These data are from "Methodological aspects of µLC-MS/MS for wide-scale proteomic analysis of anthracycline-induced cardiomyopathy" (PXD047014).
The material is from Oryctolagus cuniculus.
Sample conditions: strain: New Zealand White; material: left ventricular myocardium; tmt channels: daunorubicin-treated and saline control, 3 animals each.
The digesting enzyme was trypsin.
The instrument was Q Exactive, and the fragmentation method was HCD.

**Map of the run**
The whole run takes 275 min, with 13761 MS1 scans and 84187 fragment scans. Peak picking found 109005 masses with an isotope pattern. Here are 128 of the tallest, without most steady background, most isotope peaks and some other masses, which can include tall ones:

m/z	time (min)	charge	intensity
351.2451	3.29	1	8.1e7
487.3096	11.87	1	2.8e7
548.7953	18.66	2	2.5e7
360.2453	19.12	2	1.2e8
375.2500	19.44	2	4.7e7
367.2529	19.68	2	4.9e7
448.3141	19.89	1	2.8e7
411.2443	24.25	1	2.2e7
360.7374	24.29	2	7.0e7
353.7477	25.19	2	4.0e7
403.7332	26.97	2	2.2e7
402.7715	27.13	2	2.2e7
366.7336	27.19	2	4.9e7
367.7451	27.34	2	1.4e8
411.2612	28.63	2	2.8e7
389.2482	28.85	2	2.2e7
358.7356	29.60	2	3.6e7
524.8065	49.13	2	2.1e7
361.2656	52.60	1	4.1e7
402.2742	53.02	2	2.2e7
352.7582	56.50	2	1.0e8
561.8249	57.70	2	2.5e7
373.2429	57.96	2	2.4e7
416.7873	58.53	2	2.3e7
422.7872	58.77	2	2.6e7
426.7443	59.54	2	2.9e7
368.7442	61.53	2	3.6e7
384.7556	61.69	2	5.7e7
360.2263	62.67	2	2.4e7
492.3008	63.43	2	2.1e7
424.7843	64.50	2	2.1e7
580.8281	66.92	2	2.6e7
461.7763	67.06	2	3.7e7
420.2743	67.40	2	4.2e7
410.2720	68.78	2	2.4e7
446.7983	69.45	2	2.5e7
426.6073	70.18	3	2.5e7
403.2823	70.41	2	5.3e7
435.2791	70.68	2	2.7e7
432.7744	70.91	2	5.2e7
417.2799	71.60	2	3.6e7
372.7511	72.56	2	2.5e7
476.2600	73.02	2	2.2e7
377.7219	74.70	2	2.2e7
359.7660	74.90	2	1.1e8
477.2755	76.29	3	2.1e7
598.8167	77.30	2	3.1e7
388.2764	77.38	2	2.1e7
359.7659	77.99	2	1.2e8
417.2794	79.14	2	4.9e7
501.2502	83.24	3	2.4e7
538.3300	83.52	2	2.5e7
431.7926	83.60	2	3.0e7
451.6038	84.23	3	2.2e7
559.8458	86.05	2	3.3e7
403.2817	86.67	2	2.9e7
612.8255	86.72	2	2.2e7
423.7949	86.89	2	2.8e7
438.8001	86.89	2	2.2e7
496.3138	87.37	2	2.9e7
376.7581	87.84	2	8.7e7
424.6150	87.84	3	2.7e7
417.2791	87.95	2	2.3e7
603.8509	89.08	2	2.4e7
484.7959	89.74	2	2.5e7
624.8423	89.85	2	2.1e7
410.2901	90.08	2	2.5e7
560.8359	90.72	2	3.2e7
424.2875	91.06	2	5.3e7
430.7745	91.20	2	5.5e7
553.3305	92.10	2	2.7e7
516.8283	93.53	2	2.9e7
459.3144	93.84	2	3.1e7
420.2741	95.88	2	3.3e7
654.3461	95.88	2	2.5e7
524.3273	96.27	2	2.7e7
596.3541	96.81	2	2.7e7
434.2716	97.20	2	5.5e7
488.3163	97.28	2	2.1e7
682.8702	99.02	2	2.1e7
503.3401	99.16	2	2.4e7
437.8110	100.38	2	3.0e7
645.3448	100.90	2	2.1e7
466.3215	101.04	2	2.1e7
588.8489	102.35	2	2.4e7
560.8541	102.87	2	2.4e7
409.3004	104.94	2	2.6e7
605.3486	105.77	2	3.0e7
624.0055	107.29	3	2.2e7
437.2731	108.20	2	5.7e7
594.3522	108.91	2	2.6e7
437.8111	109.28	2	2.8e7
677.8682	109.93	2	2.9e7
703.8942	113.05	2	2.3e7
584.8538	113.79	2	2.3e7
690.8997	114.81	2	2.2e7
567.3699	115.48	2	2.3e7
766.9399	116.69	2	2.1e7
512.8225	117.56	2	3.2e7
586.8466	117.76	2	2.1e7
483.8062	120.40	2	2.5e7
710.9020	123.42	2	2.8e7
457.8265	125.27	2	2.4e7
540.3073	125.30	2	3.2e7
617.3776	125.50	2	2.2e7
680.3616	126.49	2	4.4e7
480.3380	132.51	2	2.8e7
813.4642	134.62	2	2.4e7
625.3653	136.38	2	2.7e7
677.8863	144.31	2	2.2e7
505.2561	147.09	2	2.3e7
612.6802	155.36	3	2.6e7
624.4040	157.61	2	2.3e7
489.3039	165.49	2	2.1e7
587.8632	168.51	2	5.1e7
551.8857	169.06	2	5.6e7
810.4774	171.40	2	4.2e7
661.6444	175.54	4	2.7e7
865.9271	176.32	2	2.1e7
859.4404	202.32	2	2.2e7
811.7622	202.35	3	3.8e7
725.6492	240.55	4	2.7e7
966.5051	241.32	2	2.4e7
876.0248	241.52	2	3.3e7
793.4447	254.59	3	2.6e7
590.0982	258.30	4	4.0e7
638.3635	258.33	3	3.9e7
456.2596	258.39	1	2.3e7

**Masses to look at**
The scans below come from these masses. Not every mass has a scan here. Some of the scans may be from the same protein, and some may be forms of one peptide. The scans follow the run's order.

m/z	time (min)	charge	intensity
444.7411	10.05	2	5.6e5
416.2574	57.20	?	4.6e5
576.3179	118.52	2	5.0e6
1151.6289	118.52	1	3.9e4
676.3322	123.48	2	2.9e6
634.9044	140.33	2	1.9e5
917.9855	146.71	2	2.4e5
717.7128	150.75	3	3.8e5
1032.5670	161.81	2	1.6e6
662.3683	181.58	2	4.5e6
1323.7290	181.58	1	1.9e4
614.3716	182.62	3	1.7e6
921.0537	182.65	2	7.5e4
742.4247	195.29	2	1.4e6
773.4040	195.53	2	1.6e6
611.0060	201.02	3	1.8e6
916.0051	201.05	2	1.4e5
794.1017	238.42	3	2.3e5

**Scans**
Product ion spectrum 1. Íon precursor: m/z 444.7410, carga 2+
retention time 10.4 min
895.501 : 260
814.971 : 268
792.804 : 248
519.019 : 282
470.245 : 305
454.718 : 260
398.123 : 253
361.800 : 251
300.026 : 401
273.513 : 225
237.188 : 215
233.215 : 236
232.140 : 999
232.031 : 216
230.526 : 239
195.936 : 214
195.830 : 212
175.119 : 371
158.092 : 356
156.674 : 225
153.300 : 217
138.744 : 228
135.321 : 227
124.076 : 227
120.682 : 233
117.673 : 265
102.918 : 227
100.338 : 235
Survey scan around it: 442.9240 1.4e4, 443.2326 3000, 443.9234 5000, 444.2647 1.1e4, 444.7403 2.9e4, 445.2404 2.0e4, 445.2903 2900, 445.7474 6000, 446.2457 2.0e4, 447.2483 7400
Best candidate: no reliable match

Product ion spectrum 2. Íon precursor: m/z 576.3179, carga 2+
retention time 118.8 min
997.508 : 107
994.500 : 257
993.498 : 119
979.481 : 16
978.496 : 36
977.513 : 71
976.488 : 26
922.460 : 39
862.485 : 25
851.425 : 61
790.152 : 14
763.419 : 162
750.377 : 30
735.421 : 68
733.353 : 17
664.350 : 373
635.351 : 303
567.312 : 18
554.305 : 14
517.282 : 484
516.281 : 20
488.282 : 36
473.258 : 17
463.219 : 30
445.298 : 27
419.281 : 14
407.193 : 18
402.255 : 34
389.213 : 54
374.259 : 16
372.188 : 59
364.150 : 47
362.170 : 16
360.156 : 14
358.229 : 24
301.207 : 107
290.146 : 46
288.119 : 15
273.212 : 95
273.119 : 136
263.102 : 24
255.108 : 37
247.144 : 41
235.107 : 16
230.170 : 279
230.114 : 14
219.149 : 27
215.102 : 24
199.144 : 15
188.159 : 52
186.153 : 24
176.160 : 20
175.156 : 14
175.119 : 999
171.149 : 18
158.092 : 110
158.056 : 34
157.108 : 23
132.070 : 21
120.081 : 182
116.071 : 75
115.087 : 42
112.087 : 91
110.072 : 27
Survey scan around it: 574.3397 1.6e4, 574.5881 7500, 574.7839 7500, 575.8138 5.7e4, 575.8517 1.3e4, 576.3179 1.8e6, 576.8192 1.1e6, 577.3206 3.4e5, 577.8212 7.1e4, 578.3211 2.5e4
Best candidate: [TMT6plex]-ATDFVVDR
Probability: 99%
Protein: Isocitrate dehydrogenase [NADP] (IDH2, A0A5F9DQ55)
What each peak is:
997.508 : 107 ?
994.500 : 257 ?
993.498 : 119 ?
979.481 : 16 ?
978.496 : 36 ?
977.513 : 71 b7
976.488 : 26 ?
922.460 : 39 ?
862.485 : 25 b6
851.425 : 61 y7
790.152 : 14 ?
763.419 : 162 b5
750.377 : 30 y6
735.421 : 68 a5
733.353 : 17 y6-NH3
664.350 : 373 b4
635.351 : 303 y5
567.312 : 18 precursor-H2O++
554.305 : 14 ?
517.282 : 484 b3
516.281 : 20 ?
488.282 : 36 y4
473.258 : 17 ?
463.219 : 30 TDFV internal
445.298 : 27 ?
419.281 : 14 ?
407.193 : 18 ?
402.255 : 34 b2
389.213 : 54 y3
374.259 : 16 a2
372.188 : 59 y3-NH3
364.150 : 47 TDF internal
362.170 : 16 DFV internal
360.156 : 14 ?
358.229 : 24 ?
301.207 : 107 b1
290.146 : 46 y2
288.119 : 15 ?
273.212 : 95 a1
273.119 : 136 y2-NH3
263.102 : 24 DF internal
255.108 : 37 ?
247.144 : 41 FV internal
235.107 : 16 DF-CO internal
230.170 : 279 cleaved tag
230.114 : 14 ?
219.149 : 27 FV-CO internal
215.102 : 24 VD internal
199.144 : 15 VV internal
188.159 : 52 ?
186.153 : 24 ?
176.160 : 20 ?
175.156 : 14 ?
175.119 : 999 y1
171.149 : 18 VV-CO internal
158.092 : 110 y1-NH3
158.056 : 34 ?
157.108 : 23 y1-H2O
132.070 : 21 ?
120.081 : 182 Imm-F
116.071 : 75 ?
115.087 : 42 ?
112.087 : 91 Imm-R-NH3
110.072 : 27 ?

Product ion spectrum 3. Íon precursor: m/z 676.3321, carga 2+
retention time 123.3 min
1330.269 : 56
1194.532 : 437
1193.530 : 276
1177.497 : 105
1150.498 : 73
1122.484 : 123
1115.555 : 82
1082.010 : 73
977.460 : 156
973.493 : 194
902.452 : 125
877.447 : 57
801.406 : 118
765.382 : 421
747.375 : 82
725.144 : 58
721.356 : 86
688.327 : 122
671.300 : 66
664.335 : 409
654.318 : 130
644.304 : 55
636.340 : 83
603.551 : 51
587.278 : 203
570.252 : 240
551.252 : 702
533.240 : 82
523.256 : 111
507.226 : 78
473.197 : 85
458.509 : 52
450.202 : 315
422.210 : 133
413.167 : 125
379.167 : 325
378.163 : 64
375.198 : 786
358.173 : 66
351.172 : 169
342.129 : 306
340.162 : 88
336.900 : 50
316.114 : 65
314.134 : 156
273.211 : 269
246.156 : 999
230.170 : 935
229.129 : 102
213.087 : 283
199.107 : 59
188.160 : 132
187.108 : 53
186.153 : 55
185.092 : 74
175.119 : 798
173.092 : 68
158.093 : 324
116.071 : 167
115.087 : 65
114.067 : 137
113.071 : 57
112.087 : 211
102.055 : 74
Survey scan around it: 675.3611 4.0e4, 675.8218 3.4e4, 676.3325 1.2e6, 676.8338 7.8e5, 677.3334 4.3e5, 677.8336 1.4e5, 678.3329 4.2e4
Best candidate: [TMT6plex]-C[Methylthio]ATITPDEAR
Probability: 99%
Protein: Isocitrate dehydrogenase [NADP] (IDH2, A0A5F9DQ55)
What each peak is:
1330.269 : 56 ?
1194.532 : 437 ?
1193.530 : 276 ?
1177.497 : 105 ?
1150.498 : 73 ?
1122.484 : 123 ?
1115.555 : 82 ?
1082.010 : 73 ?
977.460 : 156 b7
973.493 : 194 y9
902.452 : 125 y8
877.447 : 57 ?
801.406 : 118 y7
765.382 : 421 b5
747.375 : 82 b5-H2O
725.144 : 58 ?
721.356 : 86 ?
688.327 : 122 y6
671.300 : 66 y6-NH3
664.335 : 409 b4
654.318 : 130 ?
644.304 : 55 ?
636.340 : 83 a4
603.551 : 51 ?
587.278 : 203 y5
570.252 : 240 y5-NH3
551.252 : 702 b3
533.240 : 82 b3-H2O
523.256 : 111 a3
507.226 : 78 ?
473.197 : 85 y4-NH3
458.509 : 52 ?
450.202 : 315 b2
422.210 : 133 a2
413.167 : 125 PDEA internal
379.167 : 325 b1
378.163 : 64 ?
375.198 : 786 y3
358.173 : 66 y3-NH3
351.172 : 169 a1
342.129 : 306 PDE internal
340.162 : 88 ?
336.900 : 50 ?
316.114 : 65 DEA internal
314.134 : 156 TPD internal
273.211 : 269 ?
246.156 : 999 y2
230.170 : 935 cleaved tag
229.129 : 102 y2-NH3
213.087 : 283 PD internal
199.107 : 59 TP internal
188.160 : 132 ?
187.108 : 53 ?
186.153 : 55 ?
185.092 : 74 PD-CO internal
175.119 : 798 y1
173.092 : 68 AT internal
158.093 : 324 y1-NH3
116.071 : 167 ?
115.087 : 65 ?
114.067 : 137 ?
113.071 : 57 ?
112.087 : 211 Imm-R-NH3
102.055 : 74 Imm-E

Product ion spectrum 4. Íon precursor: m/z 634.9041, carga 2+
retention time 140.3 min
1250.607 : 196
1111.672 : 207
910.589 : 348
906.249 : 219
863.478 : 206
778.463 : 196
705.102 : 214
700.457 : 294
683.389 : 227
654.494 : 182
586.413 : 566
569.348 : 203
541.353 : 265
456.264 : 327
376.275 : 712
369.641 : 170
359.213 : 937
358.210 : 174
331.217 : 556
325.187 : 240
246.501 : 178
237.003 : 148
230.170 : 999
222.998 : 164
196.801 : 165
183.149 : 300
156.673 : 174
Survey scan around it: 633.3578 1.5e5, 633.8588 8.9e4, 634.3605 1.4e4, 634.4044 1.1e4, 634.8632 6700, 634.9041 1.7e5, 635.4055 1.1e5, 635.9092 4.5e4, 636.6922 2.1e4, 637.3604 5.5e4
Best candidate: [TMT6plex]-EPLNPIK[TMT6plex]
Probability: 95%
Protein: inorganic diphosphatase (PPA2, G1SPZ9)
What each peak is:
1250.607 : 196 ?
1111.672 : 207 ?
910.589 : 348 y6
906.249 : 219 ?
863.478 : 206 ?
778.463 : 196 ?
705.102 : 214 ?
700.457 : 294 y4
683.389 : 227 b4
654.494 : 182 ?
586.413 : 566 y3
569.348 : 203 b3
541.353 : 265 a3
456.264 : 327 b2
376.275 : 712 y1
369.641 : 170 ?
359.213 : 937 b1
358.210 : 174 ?
331.217 : 556 a1
325.187 : 240 PLN internal
246.501 : 178 ?
237.003 : 148 ?
230.170 : 999 cleaved tag
222.998 : 164 ?
196.801 : 165 ?
183.149 : 300 ?
156.673 : 174 ?

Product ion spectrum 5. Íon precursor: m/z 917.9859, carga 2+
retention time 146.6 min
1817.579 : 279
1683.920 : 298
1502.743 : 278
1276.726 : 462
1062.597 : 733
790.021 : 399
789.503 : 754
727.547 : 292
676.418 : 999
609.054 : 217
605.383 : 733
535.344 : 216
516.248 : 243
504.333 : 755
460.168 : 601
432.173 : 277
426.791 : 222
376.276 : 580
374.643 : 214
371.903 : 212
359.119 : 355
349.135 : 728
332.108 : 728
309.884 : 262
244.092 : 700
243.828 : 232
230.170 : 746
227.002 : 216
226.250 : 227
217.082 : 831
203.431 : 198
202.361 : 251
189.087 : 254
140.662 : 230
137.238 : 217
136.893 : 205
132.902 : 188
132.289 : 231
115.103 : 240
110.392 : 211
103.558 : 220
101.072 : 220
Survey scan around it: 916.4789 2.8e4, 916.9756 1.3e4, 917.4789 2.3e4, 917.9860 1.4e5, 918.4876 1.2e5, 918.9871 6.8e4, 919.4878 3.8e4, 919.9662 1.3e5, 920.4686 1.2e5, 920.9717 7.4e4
Best candidate: TDDQVTIDSALATQK[TMT6plex]
Probability: 99%
Protein: Isocitrate dehydrogenase [NADP] (IDH2, A0A5F9DQ55)
What each peak is:
1817.579 : 279 ?
1683.920 : 298 ?
1502.743 : 278 ?
1276.726 : 462 y10
1062.597 : 733 y8
790.021 : 399 ?
789.503 : 754 y5
727.547 : 292 ?
676.418 : 999 y4
609.054 : 217 ?
605.383 : 733 y3
535.344 : 216 ?
516.248 : 243 ?
504.333 : 755 y2
460.168 : 601 b4
432.173 : 277 a4
426.791 : 222 ?
376.276 : 580 y1
374.643 : 214 ?
371.903 : 212 ?
359.119 : 355 DDQ internal
349.135 : 728 ?
332.108 : 728 b3
309.884 : 262 ?
244.092 : 700 DQ internal
243.828 : 232 ?
230.170 : 746 cleaved tag
227.002 : 216 ?
226.250 : 227 ?
217.082 : 831 b2
203.431 : 198 ?
202.361 : 251 ?
189.087 : 254 a2
140.662 : 230 ?
137.238 : 217 ?
136.893 : 205 ?
132.902 : 188 ?
132.289 : 231 ?
115.103 : 240 ?
110.392 : 211 ?
103.558 : 220 ?
101.072 : 220 Imm-Q

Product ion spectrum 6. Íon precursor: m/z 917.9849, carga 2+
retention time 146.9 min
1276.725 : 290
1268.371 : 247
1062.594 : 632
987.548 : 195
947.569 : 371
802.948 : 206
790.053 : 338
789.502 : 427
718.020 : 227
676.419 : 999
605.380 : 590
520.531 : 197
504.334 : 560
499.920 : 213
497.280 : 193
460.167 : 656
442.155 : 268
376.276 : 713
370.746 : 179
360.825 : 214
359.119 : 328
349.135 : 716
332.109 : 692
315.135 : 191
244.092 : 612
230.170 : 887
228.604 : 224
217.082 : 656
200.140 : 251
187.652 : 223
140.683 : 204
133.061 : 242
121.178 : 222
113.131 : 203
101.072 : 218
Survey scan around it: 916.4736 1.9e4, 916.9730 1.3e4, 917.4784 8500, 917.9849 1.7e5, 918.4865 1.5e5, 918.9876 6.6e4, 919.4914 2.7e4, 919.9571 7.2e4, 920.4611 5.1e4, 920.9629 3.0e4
The same precursor as scan 5 and at about the same time. Recurring here: that scan's b4, y1, y2, y3, y4, y5, y8 and y10.
Best candidate: TDDQVTIDSALATQK[TMT6plex]
Probability: 99%
Protein: Isocitrate dehydrogenase [NADP] (IDH2, A0A5F9DQ55)
What each peak is:
1276.725 : 290 y10
1268.371 : 247 ?
1062.594 : 632 y8
987.548 : 195 ?
947.569 : 371 y7
802.948 : 206 ?
790.053 : 338 ?
789.502 : 427 y5
718.020 : 227 ?
676.419 : 999 y4
605.380 : 590 y3
520.531 : 197 ?
504.334 : 560 y2
499.920 : 213 ?
497.280 : 193 ?
460.167 : 656 b4
442.155 : 268 b4-H2O
376.276 : 713 y1
370.746 : 179 ?
360.825 : 214 ?
359.119 : 328 DDQ internal
349.135 : 716 ?
332.109 : 692 b3
315.135 : 191 ?
244.092 : 612 DQ internal
230.170 : 887 cleaved tag
228.604 : 224 ?
217.082 : 656 b2
200.140 : 251 ?
187.652 : 223 ?
140.683 : 204 ?
133.061 : 242 ?
121.178 : 222 ?
113.131 : 203 ?
101.072 : 218 Imm-Q

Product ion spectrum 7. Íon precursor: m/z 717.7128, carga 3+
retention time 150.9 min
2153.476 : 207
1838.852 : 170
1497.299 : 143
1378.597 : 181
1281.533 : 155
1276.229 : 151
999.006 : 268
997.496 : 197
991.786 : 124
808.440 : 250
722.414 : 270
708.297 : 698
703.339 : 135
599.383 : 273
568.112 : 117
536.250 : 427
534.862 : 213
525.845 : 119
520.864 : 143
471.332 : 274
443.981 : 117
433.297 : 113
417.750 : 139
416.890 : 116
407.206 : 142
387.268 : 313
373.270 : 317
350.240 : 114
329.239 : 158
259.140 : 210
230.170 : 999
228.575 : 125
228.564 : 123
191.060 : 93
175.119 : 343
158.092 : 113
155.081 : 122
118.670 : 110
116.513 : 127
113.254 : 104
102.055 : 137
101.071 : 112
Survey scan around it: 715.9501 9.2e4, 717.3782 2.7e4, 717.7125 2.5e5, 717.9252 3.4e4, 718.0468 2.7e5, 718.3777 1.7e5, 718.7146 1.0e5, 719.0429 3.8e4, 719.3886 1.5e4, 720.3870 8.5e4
Best candidate: [TMT6plex]-VSK[TMT6plex]PVVEMDGDEMTR
Probability: 99%
Protein: Isocitrate dehydrogenase [NADP] (IDH2, A0A5F9DQ55)
What each peak is:
2153.476 : 207 ?
1838.852 : 170 ?
1497.299 : 143 ?
1378.597 : 181 y12
1281.533 : 155 y11
1276.229 : 151 ?
999.006 : 268 ?
997.496 : 197 ?
991.786 : 124 ?
808.440 : 250 b11++
722.414 : 270 b9++
708.297 : 698 y6
703.339 : 135 ?
599.383 : 273 b7++
568.112 : 117 ?
536.250 : 427 y4
534.862 : 213 b6++
525.845 : 119 ?
520.864 : 143 ?
471.332 : 274 ?
443.981 : 117 ?
433.297 : 113 ?
417.750 : 139 ?
416.890 : 116 ?
407.206 : 142 y3
387.268 : 313 b3++
373.270 : 317 ?
350.240 : 114 ?
329.239 : 158 b1
259.140 : 210 y2-NH3
230.170 : 999 cleaved tag
228.575 : 125 ?
228.564 : 123 ?
191.060 : 93 ?
175.119 : 343 y1
158.092 : 113 y1-NH3
155.081 : 122 ?
118.670 : 110 ?
116.513 : 127 ?
113.254 : 104 ?
102.055 : 137 Imm-E
101.071 : 112 ?

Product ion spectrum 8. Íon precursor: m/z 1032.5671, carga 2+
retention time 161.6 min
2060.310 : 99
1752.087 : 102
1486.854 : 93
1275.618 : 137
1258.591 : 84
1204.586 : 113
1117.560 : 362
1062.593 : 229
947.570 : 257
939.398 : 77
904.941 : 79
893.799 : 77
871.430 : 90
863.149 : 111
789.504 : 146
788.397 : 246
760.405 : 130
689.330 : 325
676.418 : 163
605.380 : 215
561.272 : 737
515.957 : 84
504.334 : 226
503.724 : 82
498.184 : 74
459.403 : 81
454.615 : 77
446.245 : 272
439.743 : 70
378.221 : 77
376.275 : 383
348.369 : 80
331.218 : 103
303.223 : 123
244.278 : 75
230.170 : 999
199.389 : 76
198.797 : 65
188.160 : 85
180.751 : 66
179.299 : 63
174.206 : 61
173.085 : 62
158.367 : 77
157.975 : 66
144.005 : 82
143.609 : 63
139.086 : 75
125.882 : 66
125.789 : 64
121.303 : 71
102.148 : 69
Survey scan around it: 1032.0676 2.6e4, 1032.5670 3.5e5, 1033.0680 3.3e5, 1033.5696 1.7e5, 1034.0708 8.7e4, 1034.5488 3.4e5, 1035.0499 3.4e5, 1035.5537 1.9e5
Relative to scan 5, this peptide measures about 229.16 Da heavier. Recurring here: that scan's y1, y2, y3, y4, y5 and y8. Moved by the same mass: scan 5's b2 to 446.25, b3 to 561.27, b4 to 689.33.
Best candidate: [TMT6plex]-TDDQVTIDSALATQK[TMT6plex]
Probability: 99%
Protein: Isocitrate dehydrogenase [NADP] (IDH2, A0A5F9DQ55)
What each peak is:
2060.310 : 99 ?
1752.087 : 102 ?
1486.854 : 93 ?
1275.618 : 137 b10
1258.591 : 84 b10-NH3
1204.586 : 113 b9
1117.560 : 362 b8
1062.593 : 229 y8
947.570 : 257 y7
939.398 : 77 ?
904.941 : 79 ?
893.799 : 77 ?
871.430 : 90 b6-H2O
863.149 : 111 ?
789.504 : 146 y5
788.397 : 246 b5
760.405 : 130 a5
689.330 : 325 b4
676.418 : 163 y4
605.380 : 215 y3
561.272 : 737 b3
515.957 : 84 ?
504.334 : 226 y2
503.724 : 82 ?
498.184 : 74 ?
459.403 : 81 ?
454.615 : 77 ?
446.245 : 272 b2
439.743 : 70 ?
378.221 : 77 ?
376.275 : 383 y1
348.369 : 80 ?
331.218 : 103 b1
303.223 : 123 a1
244.278 : 75 ?
230.170 : 999 cleaved tag
199.389 : 76 ?
198.797 : 65 ?
188.160 : 85 ?
180.751 : 66 ?
179.299 : 63 ?
174.206 : 61 ?
173.085 : 62 ?
158.367 : 77 ?
157.975 : 66 ?
144.005 : 82 ?
143.609 : 63 ?
139.086 : 75 ?
125.882 : 66 ?
125.789 : 64 ?
121.303 : 71 ?
102.148 : 69 ?

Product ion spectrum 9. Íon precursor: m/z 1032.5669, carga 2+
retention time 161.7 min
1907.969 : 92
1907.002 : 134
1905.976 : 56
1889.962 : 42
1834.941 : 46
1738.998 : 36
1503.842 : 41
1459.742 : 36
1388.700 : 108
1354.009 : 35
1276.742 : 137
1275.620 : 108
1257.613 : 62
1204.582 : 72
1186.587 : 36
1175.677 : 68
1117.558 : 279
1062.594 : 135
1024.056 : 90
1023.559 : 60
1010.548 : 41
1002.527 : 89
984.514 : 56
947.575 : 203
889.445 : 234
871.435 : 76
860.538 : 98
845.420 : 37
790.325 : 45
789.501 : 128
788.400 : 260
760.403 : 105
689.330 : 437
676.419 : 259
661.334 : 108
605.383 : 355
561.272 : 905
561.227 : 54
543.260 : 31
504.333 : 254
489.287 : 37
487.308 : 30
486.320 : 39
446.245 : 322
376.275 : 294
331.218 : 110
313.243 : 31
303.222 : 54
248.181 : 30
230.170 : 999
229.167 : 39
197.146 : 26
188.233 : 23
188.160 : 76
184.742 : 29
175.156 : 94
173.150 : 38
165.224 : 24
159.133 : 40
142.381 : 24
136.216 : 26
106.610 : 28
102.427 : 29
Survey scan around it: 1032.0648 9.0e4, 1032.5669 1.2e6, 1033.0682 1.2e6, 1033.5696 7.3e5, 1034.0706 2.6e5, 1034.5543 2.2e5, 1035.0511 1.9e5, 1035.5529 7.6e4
Same precursor as scan 8 and at about the same time. Recurring here: scan 8's b10, y1, y2, y3, y4, y5, y7 and y8.
Best candidate: [TMT6plex]-TDDQVTIDSALATQK[TMT6plex]
Probability: 99%
Protein: Isocitrate dehydrogenase [NADP] (IDH2, A0A5F9DQ55)
What each peak is:
1907.969 : 92 ?
1907.002 : 134 ?
1905.976 : 56 ?
1889.962 : 42 ?
1834.941 : 46 ?
1738.998 : 36 ?
1503.842 : 41 y12
1459.742 : 36 b12
1388.700 : 108 b11
1354.009 : 35 ?
1276.742 : 137 y10
1275.620 : 108 b10
1257.613 : 62 b10-H2O
1204.582 : 72 b9
1186.587 : 36 b9-H2O
1175.677 : 68 y9
1117.558 : 279 b8
1062.594 : 135 y8
1024.056 : 90 precursor-NH3++
1023.559 : 60 precursor-H2O++
1010.548 : 41 ?
1002.527 : 89 b7
984.514 : 56 b7-H2O
947.575 : 203 y7
889.445 : 234 b6
871.435 : 76 b6-H2O
860.538 : 98 y6
845.420 : 37 ?
790.325 : 45 ?
789.501 : 128 y5
788.400 : 260 b5
760.403 : 105 a5
689.330 : 437 b4
676.419 : 259 y4
661.334 : 108 a4
605.383 : 355 y3
561.272 : 905 b3
561.227 : 54 ?
543.260 : 31 b3-H2O
504.333 : 254 y2
489.287 : 37 ?
487.308 : 30 y2-NH3
486.320 : 39 y2-H2O
446.245 : 322 b2
376.275 : 294 y1
331.218 : 110 b1
313.243 : 31 ?
303.222 : 54 a1
248.181 : 30 ?
230.170 : 999 cleaved tag
229.167 : 39 ?
197.146 : 26 ?
188.233 : 23 ?
188.160 : 76 ?
184.742 : 29 ?
175.156 : 94 ?
173.150 : 38 ?
165.224 : 24 ?
159.133 : 40 ?
142.381 : 24 ?
136.216 : 26 ?
106.610 : 28 ?
102.427 : 29 ?

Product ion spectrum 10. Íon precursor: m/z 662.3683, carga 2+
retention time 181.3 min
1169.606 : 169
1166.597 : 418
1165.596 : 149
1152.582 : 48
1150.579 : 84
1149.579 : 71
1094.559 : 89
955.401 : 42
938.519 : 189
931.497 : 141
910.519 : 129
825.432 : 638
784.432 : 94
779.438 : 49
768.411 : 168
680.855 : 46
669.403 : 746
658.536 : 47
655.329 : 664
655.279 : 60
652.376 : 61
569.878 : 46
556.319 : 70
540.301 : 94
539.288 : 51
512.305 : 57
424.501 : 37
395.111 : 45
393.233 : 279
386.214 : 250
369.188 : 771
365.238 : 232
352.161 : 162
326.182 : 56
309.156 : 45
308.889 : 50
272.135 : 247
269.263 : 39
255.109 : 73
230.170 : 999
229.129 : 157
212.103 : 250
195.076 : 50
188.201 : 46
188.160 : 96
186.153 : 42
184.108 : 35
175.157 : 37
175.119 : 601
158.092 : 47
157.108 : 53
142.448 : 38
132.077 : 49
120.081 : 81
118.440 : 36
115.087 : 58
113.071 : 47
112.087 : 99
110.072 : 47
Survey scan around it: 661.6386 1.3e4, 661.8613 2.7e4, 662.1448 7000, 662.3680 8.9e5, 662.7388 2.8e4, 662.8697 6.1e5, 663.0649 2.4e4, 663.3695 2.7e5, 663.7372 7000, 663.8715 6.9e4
Best candidate: [TMT6plex]-YFDLGLPNR
Probability: 99%
Protein: Isocitrate dehydrogenase [NADP] (IDH2, A0A5F9DQ55)
What each peak is:
1169.606 : 169 ?
1166.597 : 418 ?
1165.596 : 149 ?
1152.582 : 48 ?
1150.579 : 84 ?
1149.579 : 71 ?
1094.559 : 89 ?
955.401 : 42 ?
938.519 : 189 b6
931.497 : 141 y8
910.519 : 129 a6
825.432 : 638 b5
784.432 : 94 y7
779.438 : 49 ?
768.411 : 168 b4
680.855 : 46 ?
669.403 : 746 y6
658.536 : 47 ?
655.329 : 664 b3
655.279 : 60 ?
652.376 : 61 y6-NH3
569.878 : 46 ?
556.319 : 70 y5
540.301 : 94 b2
539.288 : 51 y5-NH3
512.305 : 57 a2
424.501 : 37 ?
395.111 : 45 ?
393.233 : 279 b1
386.214 : 250 y3
369.188 : 771 y3-NH3
365.238 : 232 a1
352.161 : 162 ?
326.182 : 56 ?
309.156 : 45 ?
308.889 : 50 ?
272.135 : 247 y2-NH3
269.263 : 39 ?
255.109 : 73 ?
230.170 : 999 cleaved tag
229.129 : 157 ?
212.103 : 250 PN internal
195.076 : 50 ?
188.201 : 46 ?
188.160 : 96 ?
186.153 : 42 ?
184.108 : 35 PN-CO internal
175.157 : 37 ?
175.119 : 601 y1
158.092 : 47 y1-NH3
157.108 : 53 y1-H2O
142.448 : 38 ?
132.077 : 49 ?
120.081 : 81 Imm-F
118.440 : 36 ?
115.087 : 58 ?
113.071 : 47 ?
112.087 : 99 Imm-R-NH3
110.072 : 47 ?

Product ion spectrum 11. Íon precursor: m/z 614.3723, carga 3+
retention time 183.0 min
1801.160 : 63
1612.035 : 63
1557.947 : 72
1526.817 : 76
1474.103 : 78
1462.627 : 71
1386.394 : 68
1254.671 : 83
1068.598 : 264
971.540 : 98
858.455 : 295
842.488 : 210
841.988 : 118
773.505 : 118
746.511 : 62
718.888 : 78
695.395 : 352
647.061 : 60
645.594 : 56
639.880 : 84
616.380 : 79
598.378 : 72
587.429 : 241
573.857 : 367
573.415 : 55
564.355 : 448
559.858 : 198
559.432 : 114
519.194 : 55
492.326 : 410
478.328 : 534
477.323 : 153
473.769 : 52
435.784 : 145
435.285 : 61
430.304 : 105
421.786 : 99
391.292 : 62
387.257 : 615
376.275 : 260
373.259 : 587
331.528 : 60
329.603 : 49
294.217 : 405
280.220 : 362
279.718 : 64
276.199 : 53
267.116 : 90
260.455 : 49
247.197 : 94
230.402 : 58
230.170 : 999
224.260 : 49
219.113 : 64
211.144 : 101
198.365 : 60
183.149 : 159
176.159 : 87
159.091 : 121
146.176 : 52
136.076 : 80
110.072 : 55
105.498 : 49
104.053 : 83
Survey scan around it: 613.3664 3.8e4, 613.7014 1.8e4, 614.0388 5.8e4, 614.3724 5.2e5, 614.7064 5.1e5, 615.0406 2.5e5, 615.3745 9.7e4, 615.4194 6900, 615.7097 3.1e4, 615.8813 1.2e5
Best candidate: [TMT6plex]-K[TMT6plex]WPLYMSTK[TMT6plex]
Probability: 99%
Protein: Isocitrate dehydrogenase [NADP] (IDH2, A0A5F9DQ55)
What each peak is:
1801.160 : 63 ?
1612.035 : 63 ?
1557.947 : 72 ?
1526.817 : 76 ?
1474.103 : 78 ?
1462.627 : 71 ?
1386.394 : 68 ?
1254.671 : 83 y8
1068.598 : 264 y7
971.540 : 98 y6
858.455 : 295 y5
842.488 : 210 ?
841.988 : 118 ?
773.505 : 118 b2
746.511 : 62 ?
718.888 : 78 ?
695.395 : 352 y4
647.061 : 60 ?
645.594 : 56 ?
639.880 : 84 ?
616.380 : 79 ?
598.378 : 72 ?
587.429 : 241 b1
573.857 : 367 b5++
573.415 : 55 ?
564.355 : 448 y3
559.858 : 198 ?
559.432 : 114 a1
519.194 : 55 ?
492.326 : 410 b4++
478.328 : 534 ?
477.323 : 153 y2
473.769 : 52 ?
435.784 : 145 b3++
435.285 : 61 ?
430.304 : 105 ?
421.786 : 99 ?
391.292 : 62 ?
387.257 : 615 b2++
376.275 : 260 y1
373.259 : 587 ?
331.528 : 60 ?
329.603 : 49 ?
294.217 : 405 b1++
280.220 : 362 ?
279.718 : 64 ?
276.199 : 53 ?
267.116 : 90 ?
260.455 : 49 ?
247.197 : 94 ?
230.402 : 58 ?
230.170 : 999 cleaved tag
224.260 : 49 ?
219.113 : 64 ?
211.144 : 101 PL internal
198.365 : 60 ?
183.149 : 159 PL-CO internal
176.159 : 87 ?
159.091 : 121 Imm-W
146.176 : 52 ?
136.076 : 80 Imm-Y
110.072 : 55 ?
105.498 : 49 ?
104.053 : 83 Imm-M

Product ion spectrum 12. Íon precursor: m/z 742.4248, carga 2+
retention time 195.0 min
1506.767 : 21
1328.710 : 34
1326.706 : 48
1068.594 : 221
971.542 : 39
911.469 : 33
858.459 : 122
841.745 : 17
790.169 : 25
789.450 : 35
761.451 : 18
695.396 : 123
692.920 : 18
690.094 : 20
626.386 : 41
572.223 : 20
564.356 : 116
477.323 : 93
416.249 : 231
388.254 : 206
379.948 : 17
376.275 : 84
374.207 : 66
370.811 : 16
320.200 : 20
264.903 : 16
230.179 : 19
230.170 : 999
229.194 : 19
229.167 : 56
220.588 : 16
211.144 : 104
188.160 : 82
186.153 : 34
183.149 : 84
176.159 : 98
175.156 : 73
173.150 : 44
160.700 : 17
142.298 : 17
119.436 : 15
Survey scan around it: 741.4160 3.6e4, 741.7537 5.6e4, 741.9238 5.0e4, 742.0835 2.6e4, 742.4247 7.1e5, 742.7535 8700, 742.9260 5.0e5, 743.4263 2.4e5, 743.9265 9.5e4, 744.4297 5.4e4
Against scan 11, the neutral mass is about 357.26 Da lighter. The peaks in common include scan 11's y1, y2, y3, y4, y5, y6 and y7. Shifted by that mass: scan 11's b2 to 416.25 (b1 here).
Best candidate: [TMT6plex]-WPLYMSTK[TMT6plex]
Probability: 99%
Protein: Isocitrate dehydrogenase [NADP] (IDH2, A0A5F9DQ55)
What each peak is:
1506.767 : 21 ?
1328.710 : 34 ?
1326.706 : 48 ?
1068.594 : 221 y7
971.542 : 39 y6
911.469 : 33 ?
858.459 : 122 y5
841.745 : 17 ?
790.169 : 25 ?
789.450 : 35 b4
761.451 : 18 a4
695.396 : 123 y4
692.920 : 18 ?
690.094 : 20 ?
626.386 : 41 b3
572.223 : 20 ?
564.356 : 116 y3
477.323 : 93 y2
416.249 : 231 b1
388.254 : 206 a1
379.948 : 17 ?
376.275 : 84 y1
374.207 : 66 PLY internal
370.811 : 16 ?
320.200 : 20 ?
264.903 : 16 ?
230.179 : 19 ?
230.170 : 999 cleaved tag
229.194 : 19 ?
229.167 : 56 ?
220.588 : 16 ?
211.144 : 104 ?
188.160 : 82 ?
186.153 : 34 ?
183.149 : 84 ?
176.159 : 98 ?
175.156 : 73 ?
173.150 : 44 ?
160.700 : 17 ?
142.298 : 17 ?
119.436 : 15 ?

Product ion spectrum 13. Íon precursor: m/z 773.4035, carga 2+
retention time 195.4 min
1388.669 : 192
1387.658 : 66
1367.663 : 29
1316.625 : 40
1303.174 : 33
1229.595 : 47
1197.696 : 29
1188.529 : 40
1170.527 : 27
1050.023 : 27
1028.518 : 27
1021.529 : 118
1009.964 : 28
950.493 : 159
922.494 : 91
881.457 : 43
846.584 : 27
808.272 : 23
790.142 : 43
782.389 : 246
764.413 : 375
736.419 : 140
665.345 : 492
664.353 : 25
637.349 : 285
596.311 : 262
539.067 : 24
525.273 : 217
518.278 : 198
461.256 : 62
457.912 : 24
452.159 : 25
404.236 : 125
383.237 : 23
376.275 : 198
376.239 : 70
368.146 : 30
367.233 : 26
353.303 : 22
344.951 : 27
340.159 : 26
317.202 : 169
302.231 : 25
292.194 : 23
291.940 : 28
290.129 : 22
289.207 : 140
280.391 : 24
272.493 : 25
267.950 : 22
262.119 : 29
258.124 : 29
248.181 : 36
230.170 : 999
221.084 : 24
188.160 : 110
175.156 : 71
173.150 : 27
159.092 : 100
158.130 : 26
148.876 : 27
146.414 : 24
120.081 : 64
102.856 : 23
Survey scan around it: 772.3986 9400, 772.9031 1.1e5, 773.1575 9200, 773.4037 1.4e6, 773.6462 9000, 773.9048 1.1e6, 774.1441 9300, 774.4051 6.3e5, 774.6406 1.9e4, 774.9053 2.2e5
Best candidate: [TMT6plex]-SSGGFVWAC[Methylthio]K[TMT6plex]
Probability: 99%
Protein: Isocitrate dehydrogenase [NADP] (IDH2, A0A5F9DQ55)
What each peak is:
1388.669 : 192 ?
1387.658 : 66 ?
1367.663 : 29 ?
1316.625 : 40 ?
1303.174 : 33 ?
1229.595 : 47 y9
1197.696 : 29 ?
1188.529 : 40 ?
1170.527 : 27 b9
1050.023 : 27 ?
1028.518 : 27 y6
1021.529 : 118 b8
1009.964 : 28 ?
950.493 : 159 b7
922.494 : 91 a7
881.457 : 43 y5
846.584 : 27 ?
808.272 : 23 ?
790.142 : 43 ?
782.389 : 246 y4
764.413 : 375 b6
736.419 : 140 a6
665.345 : 492 b5
664.353 : 25 ?
637.349 : 285 a5
596.311 : 262 y3
539.067 : 24 ?
525.273 : 217 y2
518.278 : 198 b4
461.256 : 62 b3
457.912 : 24 ?
452.159 : 25 ?
404.236 : 125 b2
383.237 : 23 ?
376.275 : 198 y1
376.239 : 70 a2
368.146 : 30 ?
367.233 : 26 ?
353.303 : 22 ?
344.951 : 27 ?
340.159 : 26 ?
317.202 : 169 b1
302.231 : 25 ?
292.194 : 23 ?
291.940 : 28 ?
290.129 : 22 ?
289.207 : 140 a1
280.391 : 24 ?
272.493 : 25 ?
267.950 : 22 ?
262.119 : 29 GGF internal
258.124 : 29 WA internal
248.181 : 36 ?
230.170 : 999 cleaved tag
221.084 : 24 ?
188.160 : 110 ?
175.156 : 71 ?
173.150 : 27 ?
159.092 : 100 Imm-W
158.130 : 26 ?
148.876 : 27 ?
146.414 : 24 ?
120.081 : 64 Imm-F
102.856 : 23 ?

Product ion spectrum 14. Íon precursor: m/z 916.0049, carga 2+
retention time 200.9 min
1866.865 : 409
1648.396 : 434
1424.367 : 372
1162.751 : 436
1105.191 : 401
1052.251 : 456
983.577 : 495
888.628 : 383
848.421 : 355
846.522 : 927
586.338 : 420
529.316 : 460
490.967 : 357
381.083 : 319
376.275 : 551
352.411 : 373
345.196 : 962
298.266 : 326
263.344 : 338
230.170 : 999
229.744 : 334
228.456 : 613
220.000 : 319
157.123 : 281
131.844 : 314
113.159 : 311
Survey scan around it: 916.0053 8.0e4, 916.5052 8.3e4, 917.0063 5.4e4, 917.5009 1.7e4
Best candidate: [TMT6plex]-DLAGC[Methylthio]IHGLSNVK[TMT6plex]
Probability: 99%
Protein: Isocitrate dehydrogenase [NADP] (IDH2, A0A5F9DQ55)
What each peak is:
1866.865 : 409 ?
1648.396 : 434 ?
1424.367 : 372 ?
1162.751 : 436 ?
1105.191 : 401 ?
1052.251 : 456 ?
983.577 : 495 y7
888.628 : 383 ?
848.421 : 355 b6
846.522 : 927 y6
586.338 : 420 b4
529.316 : 460 b3
490.967 : 357 ?
381.083 : 319 ?
376.275 : 551 y1
352.411 : 373 ?
345.196 : 962 b1
298.266 : 326 ?
263.344 : 338 ?
230.170 : 999 cleaved tag
229.744 : 334 ?
228.456 : 613 ?
220.000 : 319 ?
157.123 : 281 ?
131.844 : 314 ?
113.159 : 311 ?

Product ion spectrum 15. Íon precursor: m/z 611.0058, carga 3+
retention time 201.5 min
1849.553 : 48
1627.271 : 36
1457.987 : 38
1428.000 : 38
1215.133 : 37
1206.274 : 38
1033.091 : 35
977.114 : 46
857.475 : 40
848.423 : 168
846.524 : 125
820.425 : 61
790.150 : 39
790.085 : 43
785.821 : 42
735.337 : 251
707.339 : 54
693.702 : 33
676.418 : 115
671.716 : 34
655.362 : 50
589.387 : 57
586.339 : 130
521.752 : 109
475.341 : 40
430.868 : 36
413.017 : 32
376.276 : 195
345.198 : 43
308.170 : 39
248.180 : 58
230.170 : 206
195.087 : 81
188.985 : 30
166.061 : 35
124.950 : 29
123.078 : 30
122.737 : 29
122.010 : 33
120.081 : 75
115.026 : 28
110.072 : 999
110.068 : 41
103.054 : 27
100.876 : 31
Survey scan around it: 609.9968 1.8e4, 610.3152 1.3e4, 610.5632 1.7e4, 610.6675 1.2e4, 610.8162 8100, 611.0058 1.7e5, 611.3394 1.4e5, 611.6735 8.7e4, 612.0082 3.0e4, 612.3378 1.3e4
Same neutral mass as scan 14, in a different charge state. The peaks in common include that scan's b1, b4, b6, y1 and y6.
Best candidate: [TMT6plex]-DLAGC[Methylthio]IHGLSNVK[TMT6plex]
Probability: 99%
Protein: Isocitrate dehydrogenase [NADP] (IDH2, A0A5F9DQ55)
What each peak is:
1849.553 : 48 ?
1627.271 : 36 ?
1457.987 : 38 ?
1428.000 : 38 ?
1215.133 : 37 ?
1206.274 : 38 ?
1033.091 : 35 ?
977.114 : 46 ?
857.475 : 40 ?
848.423 : 168 b6
846.524 : 125 y6
820.425 : 61 a6
790.150 : 39 ?
790.085 : 43 ?
785.821 : 42 ?
735.337 : 251 b5
707.339 : 54 a5
693.702 : 33 ?
676.418 : 115 y4
671.716 : 34 ?
655.362 : 50 ?
589.387 : 57 y3
586.339 : 130 b4
521.752 : 109 b8++
475.341 : 40 y2
430.868 : 36 ?
413.017 : 32 ?
376.276 : 195 y1
345.198 : 43 b1
308.170 : 39 IHG internal
248.180 : 58 ?
230.170 : 206 cleaved tag
195.087 : 81 HG internal
188.985 : 30 ?
166.061 : 35 ?
124.950 : 29 ?
123.078 : 30 ?
122.737 : 29 ?
122.010 : 33 ?
120.081 : 75 ?
115.026 : 28 ?
110.072 : 999 Imm-H
110.068 : 41 ?
103.054 : 27 ?
100.876 : 31 ?

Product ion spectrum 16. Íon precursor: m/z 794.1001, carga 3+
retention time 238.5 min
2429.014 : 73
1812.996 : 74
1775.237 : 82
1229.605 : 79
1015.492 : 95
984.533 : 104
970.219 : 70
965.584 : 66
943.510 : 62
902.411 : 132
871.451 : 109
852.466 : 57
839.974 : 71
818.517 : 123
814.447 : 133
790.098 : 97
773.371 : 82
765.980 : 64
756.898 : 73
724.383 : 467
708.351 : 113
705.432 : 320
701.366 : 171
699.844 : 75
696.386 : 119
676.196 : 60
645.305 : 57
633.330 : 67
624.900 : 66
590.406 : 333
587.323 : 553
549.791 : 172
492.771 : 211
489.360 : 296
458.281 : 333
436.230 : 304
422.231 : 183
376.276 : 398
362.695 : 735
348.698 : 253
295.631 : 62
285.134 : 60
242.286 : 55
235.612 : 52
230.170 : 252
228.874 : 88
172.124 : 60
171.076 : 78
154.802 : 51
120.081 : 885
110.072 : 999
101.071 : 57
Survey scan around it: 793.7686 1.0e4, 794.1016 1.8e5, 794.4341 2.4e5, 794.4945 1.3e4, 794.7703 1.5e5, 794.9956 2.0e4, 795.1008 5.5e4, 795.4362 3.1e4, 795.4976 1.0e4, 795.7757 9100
Best candidate: [TMT6plex]-LN[Deamidated]EHFLNTTDFLDTIK[TMT6plex]
Probability: 98%
Protein: Isocitrate dehydrogenase [NADP] (IDH2, A0A5F9DQ55)
What each peak is:
2429.014 : 73 ?
1812.996 : 74 ?
1775.237 : 82 ?
1229.605 : 79 ?
1015.492 : 95 ?
984.533 : 104 b6
970.219 : 70 ?
965.584 : 66 y6
943.510 : 62 ?
902.411 : 132 ?
871.451 : 109 b5
852.466 : 57 ?
839.974 : 71 ?
818.517 : 123 y5
814.447 : 133 ?
790.098 : 97 ?
773.371 : 82 b11-NH3++
765.980 : 64 ?
756.898 : 73 ?
724.383 : 467 b4
708.351 : 113 b10++
705.432 : 320 y4
701.366 : 171 ?
699.844 : 75 b10-NH3++
696.386 : 119 a4
676.196 : 60 ?
645.305 : 57 ?
633.330 : 67 ?
624.900 : 66 ?
590.406 : 333 y3
587.323 : 553 b3
549.791 : 172 b7++
492.771 : 211 b6++
489.360 : 296 y2
458.281 : 333 b2
436.230 : 304 b5++
422.231 : 183 ?
376.276 : 398 y1
362.695 : 735 b4++
348.698 : 253 ?
295.631 : 62 ?
285.134 : 60 HF internal
242.286 : 55 ?
235.612 : 52 ?
230.170 : 252 cleaved tag
228.874 : 88 ?
172.124 : 60 ?
171.076 : 78 ?
154.802 : 51 ?
120.081 : 885 Imm-F
110.072 : 999 Imm-H
101.071 : 57 ?

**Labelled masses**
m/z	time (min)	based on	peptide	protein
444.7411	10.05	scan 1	unlabelled	-
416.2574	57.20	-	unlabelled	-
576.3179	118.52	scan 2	[TMT6plex]-ATDFVVDR	IDH2
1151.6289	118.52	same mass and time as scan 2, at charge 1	[TMT6plex]-ATDFVVDR	IDH2
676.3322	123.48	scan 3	[TMT6plex]-C[Methylthio]ATITPDEAR	IDH2
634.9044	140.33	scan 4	[TMT6plex]-EPLNPIK[TMT6plex]	PPA2
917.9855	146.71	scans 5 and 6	TDDQVTIDSALATQK[TMT6plex]	IDH2
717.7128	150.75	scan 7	[TMT6plex]-VSK[TMT6plex]PVVEMDGDEMTR	IDH2
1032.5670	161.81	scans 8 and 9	[TMT6plex]-TDDQVTIDSALATQK[TMT6plex]	IDH2
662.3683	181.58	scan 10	[TMT6plex]-YFDLGLPNR	IDH2
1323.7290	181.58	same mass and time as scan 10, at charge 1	[TMT6plex]-YFDLGLPNR	IDH2
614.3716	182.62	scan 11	[TMT6plex]-K[TMT6plex]WPLYMSTK[TMT6plex]	IDH2
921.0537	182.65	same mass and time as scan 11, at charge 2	[TMT6plex]-K[TMT6plex]WPLYMSTK[TMT6plex]	IDH2
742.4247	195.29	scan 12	[TMT6plex]-WPLYMSTK[TMT6plex]	IDH2
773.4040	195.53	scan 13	[TMT6plex]-SSGGFVWAC[Methylthio]K[TMT6plex]	IDH2
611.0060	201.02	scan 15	[TMT6plex]-DLAGC[Methylthio]IHGLSNVK[TMT6plex]	IDH2
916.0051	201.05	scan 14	[TMT6plex]-DLAGC[Methylthio]IHGLSNVK[TMT6plex]	IDH2
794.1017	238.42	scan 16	[TMT6plex]-LN[Deamidated]EHFLNTTDFLDTIK[TMT6plex]	IDH2

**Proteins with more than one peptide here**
- Scans 2, 3, 5, 6, 7, 8, 9, 10, 11, 12, 13, 14, 15 and 16: 10 peptides of Isocitrate dehydrogenase [NADP] (IDH2, A0A5F9DQ55). These scans cover residues 64-78, 99-107, 110-124, 131-140, 199-206, 261-269, 318-327 and 432-460 of its 470 residues.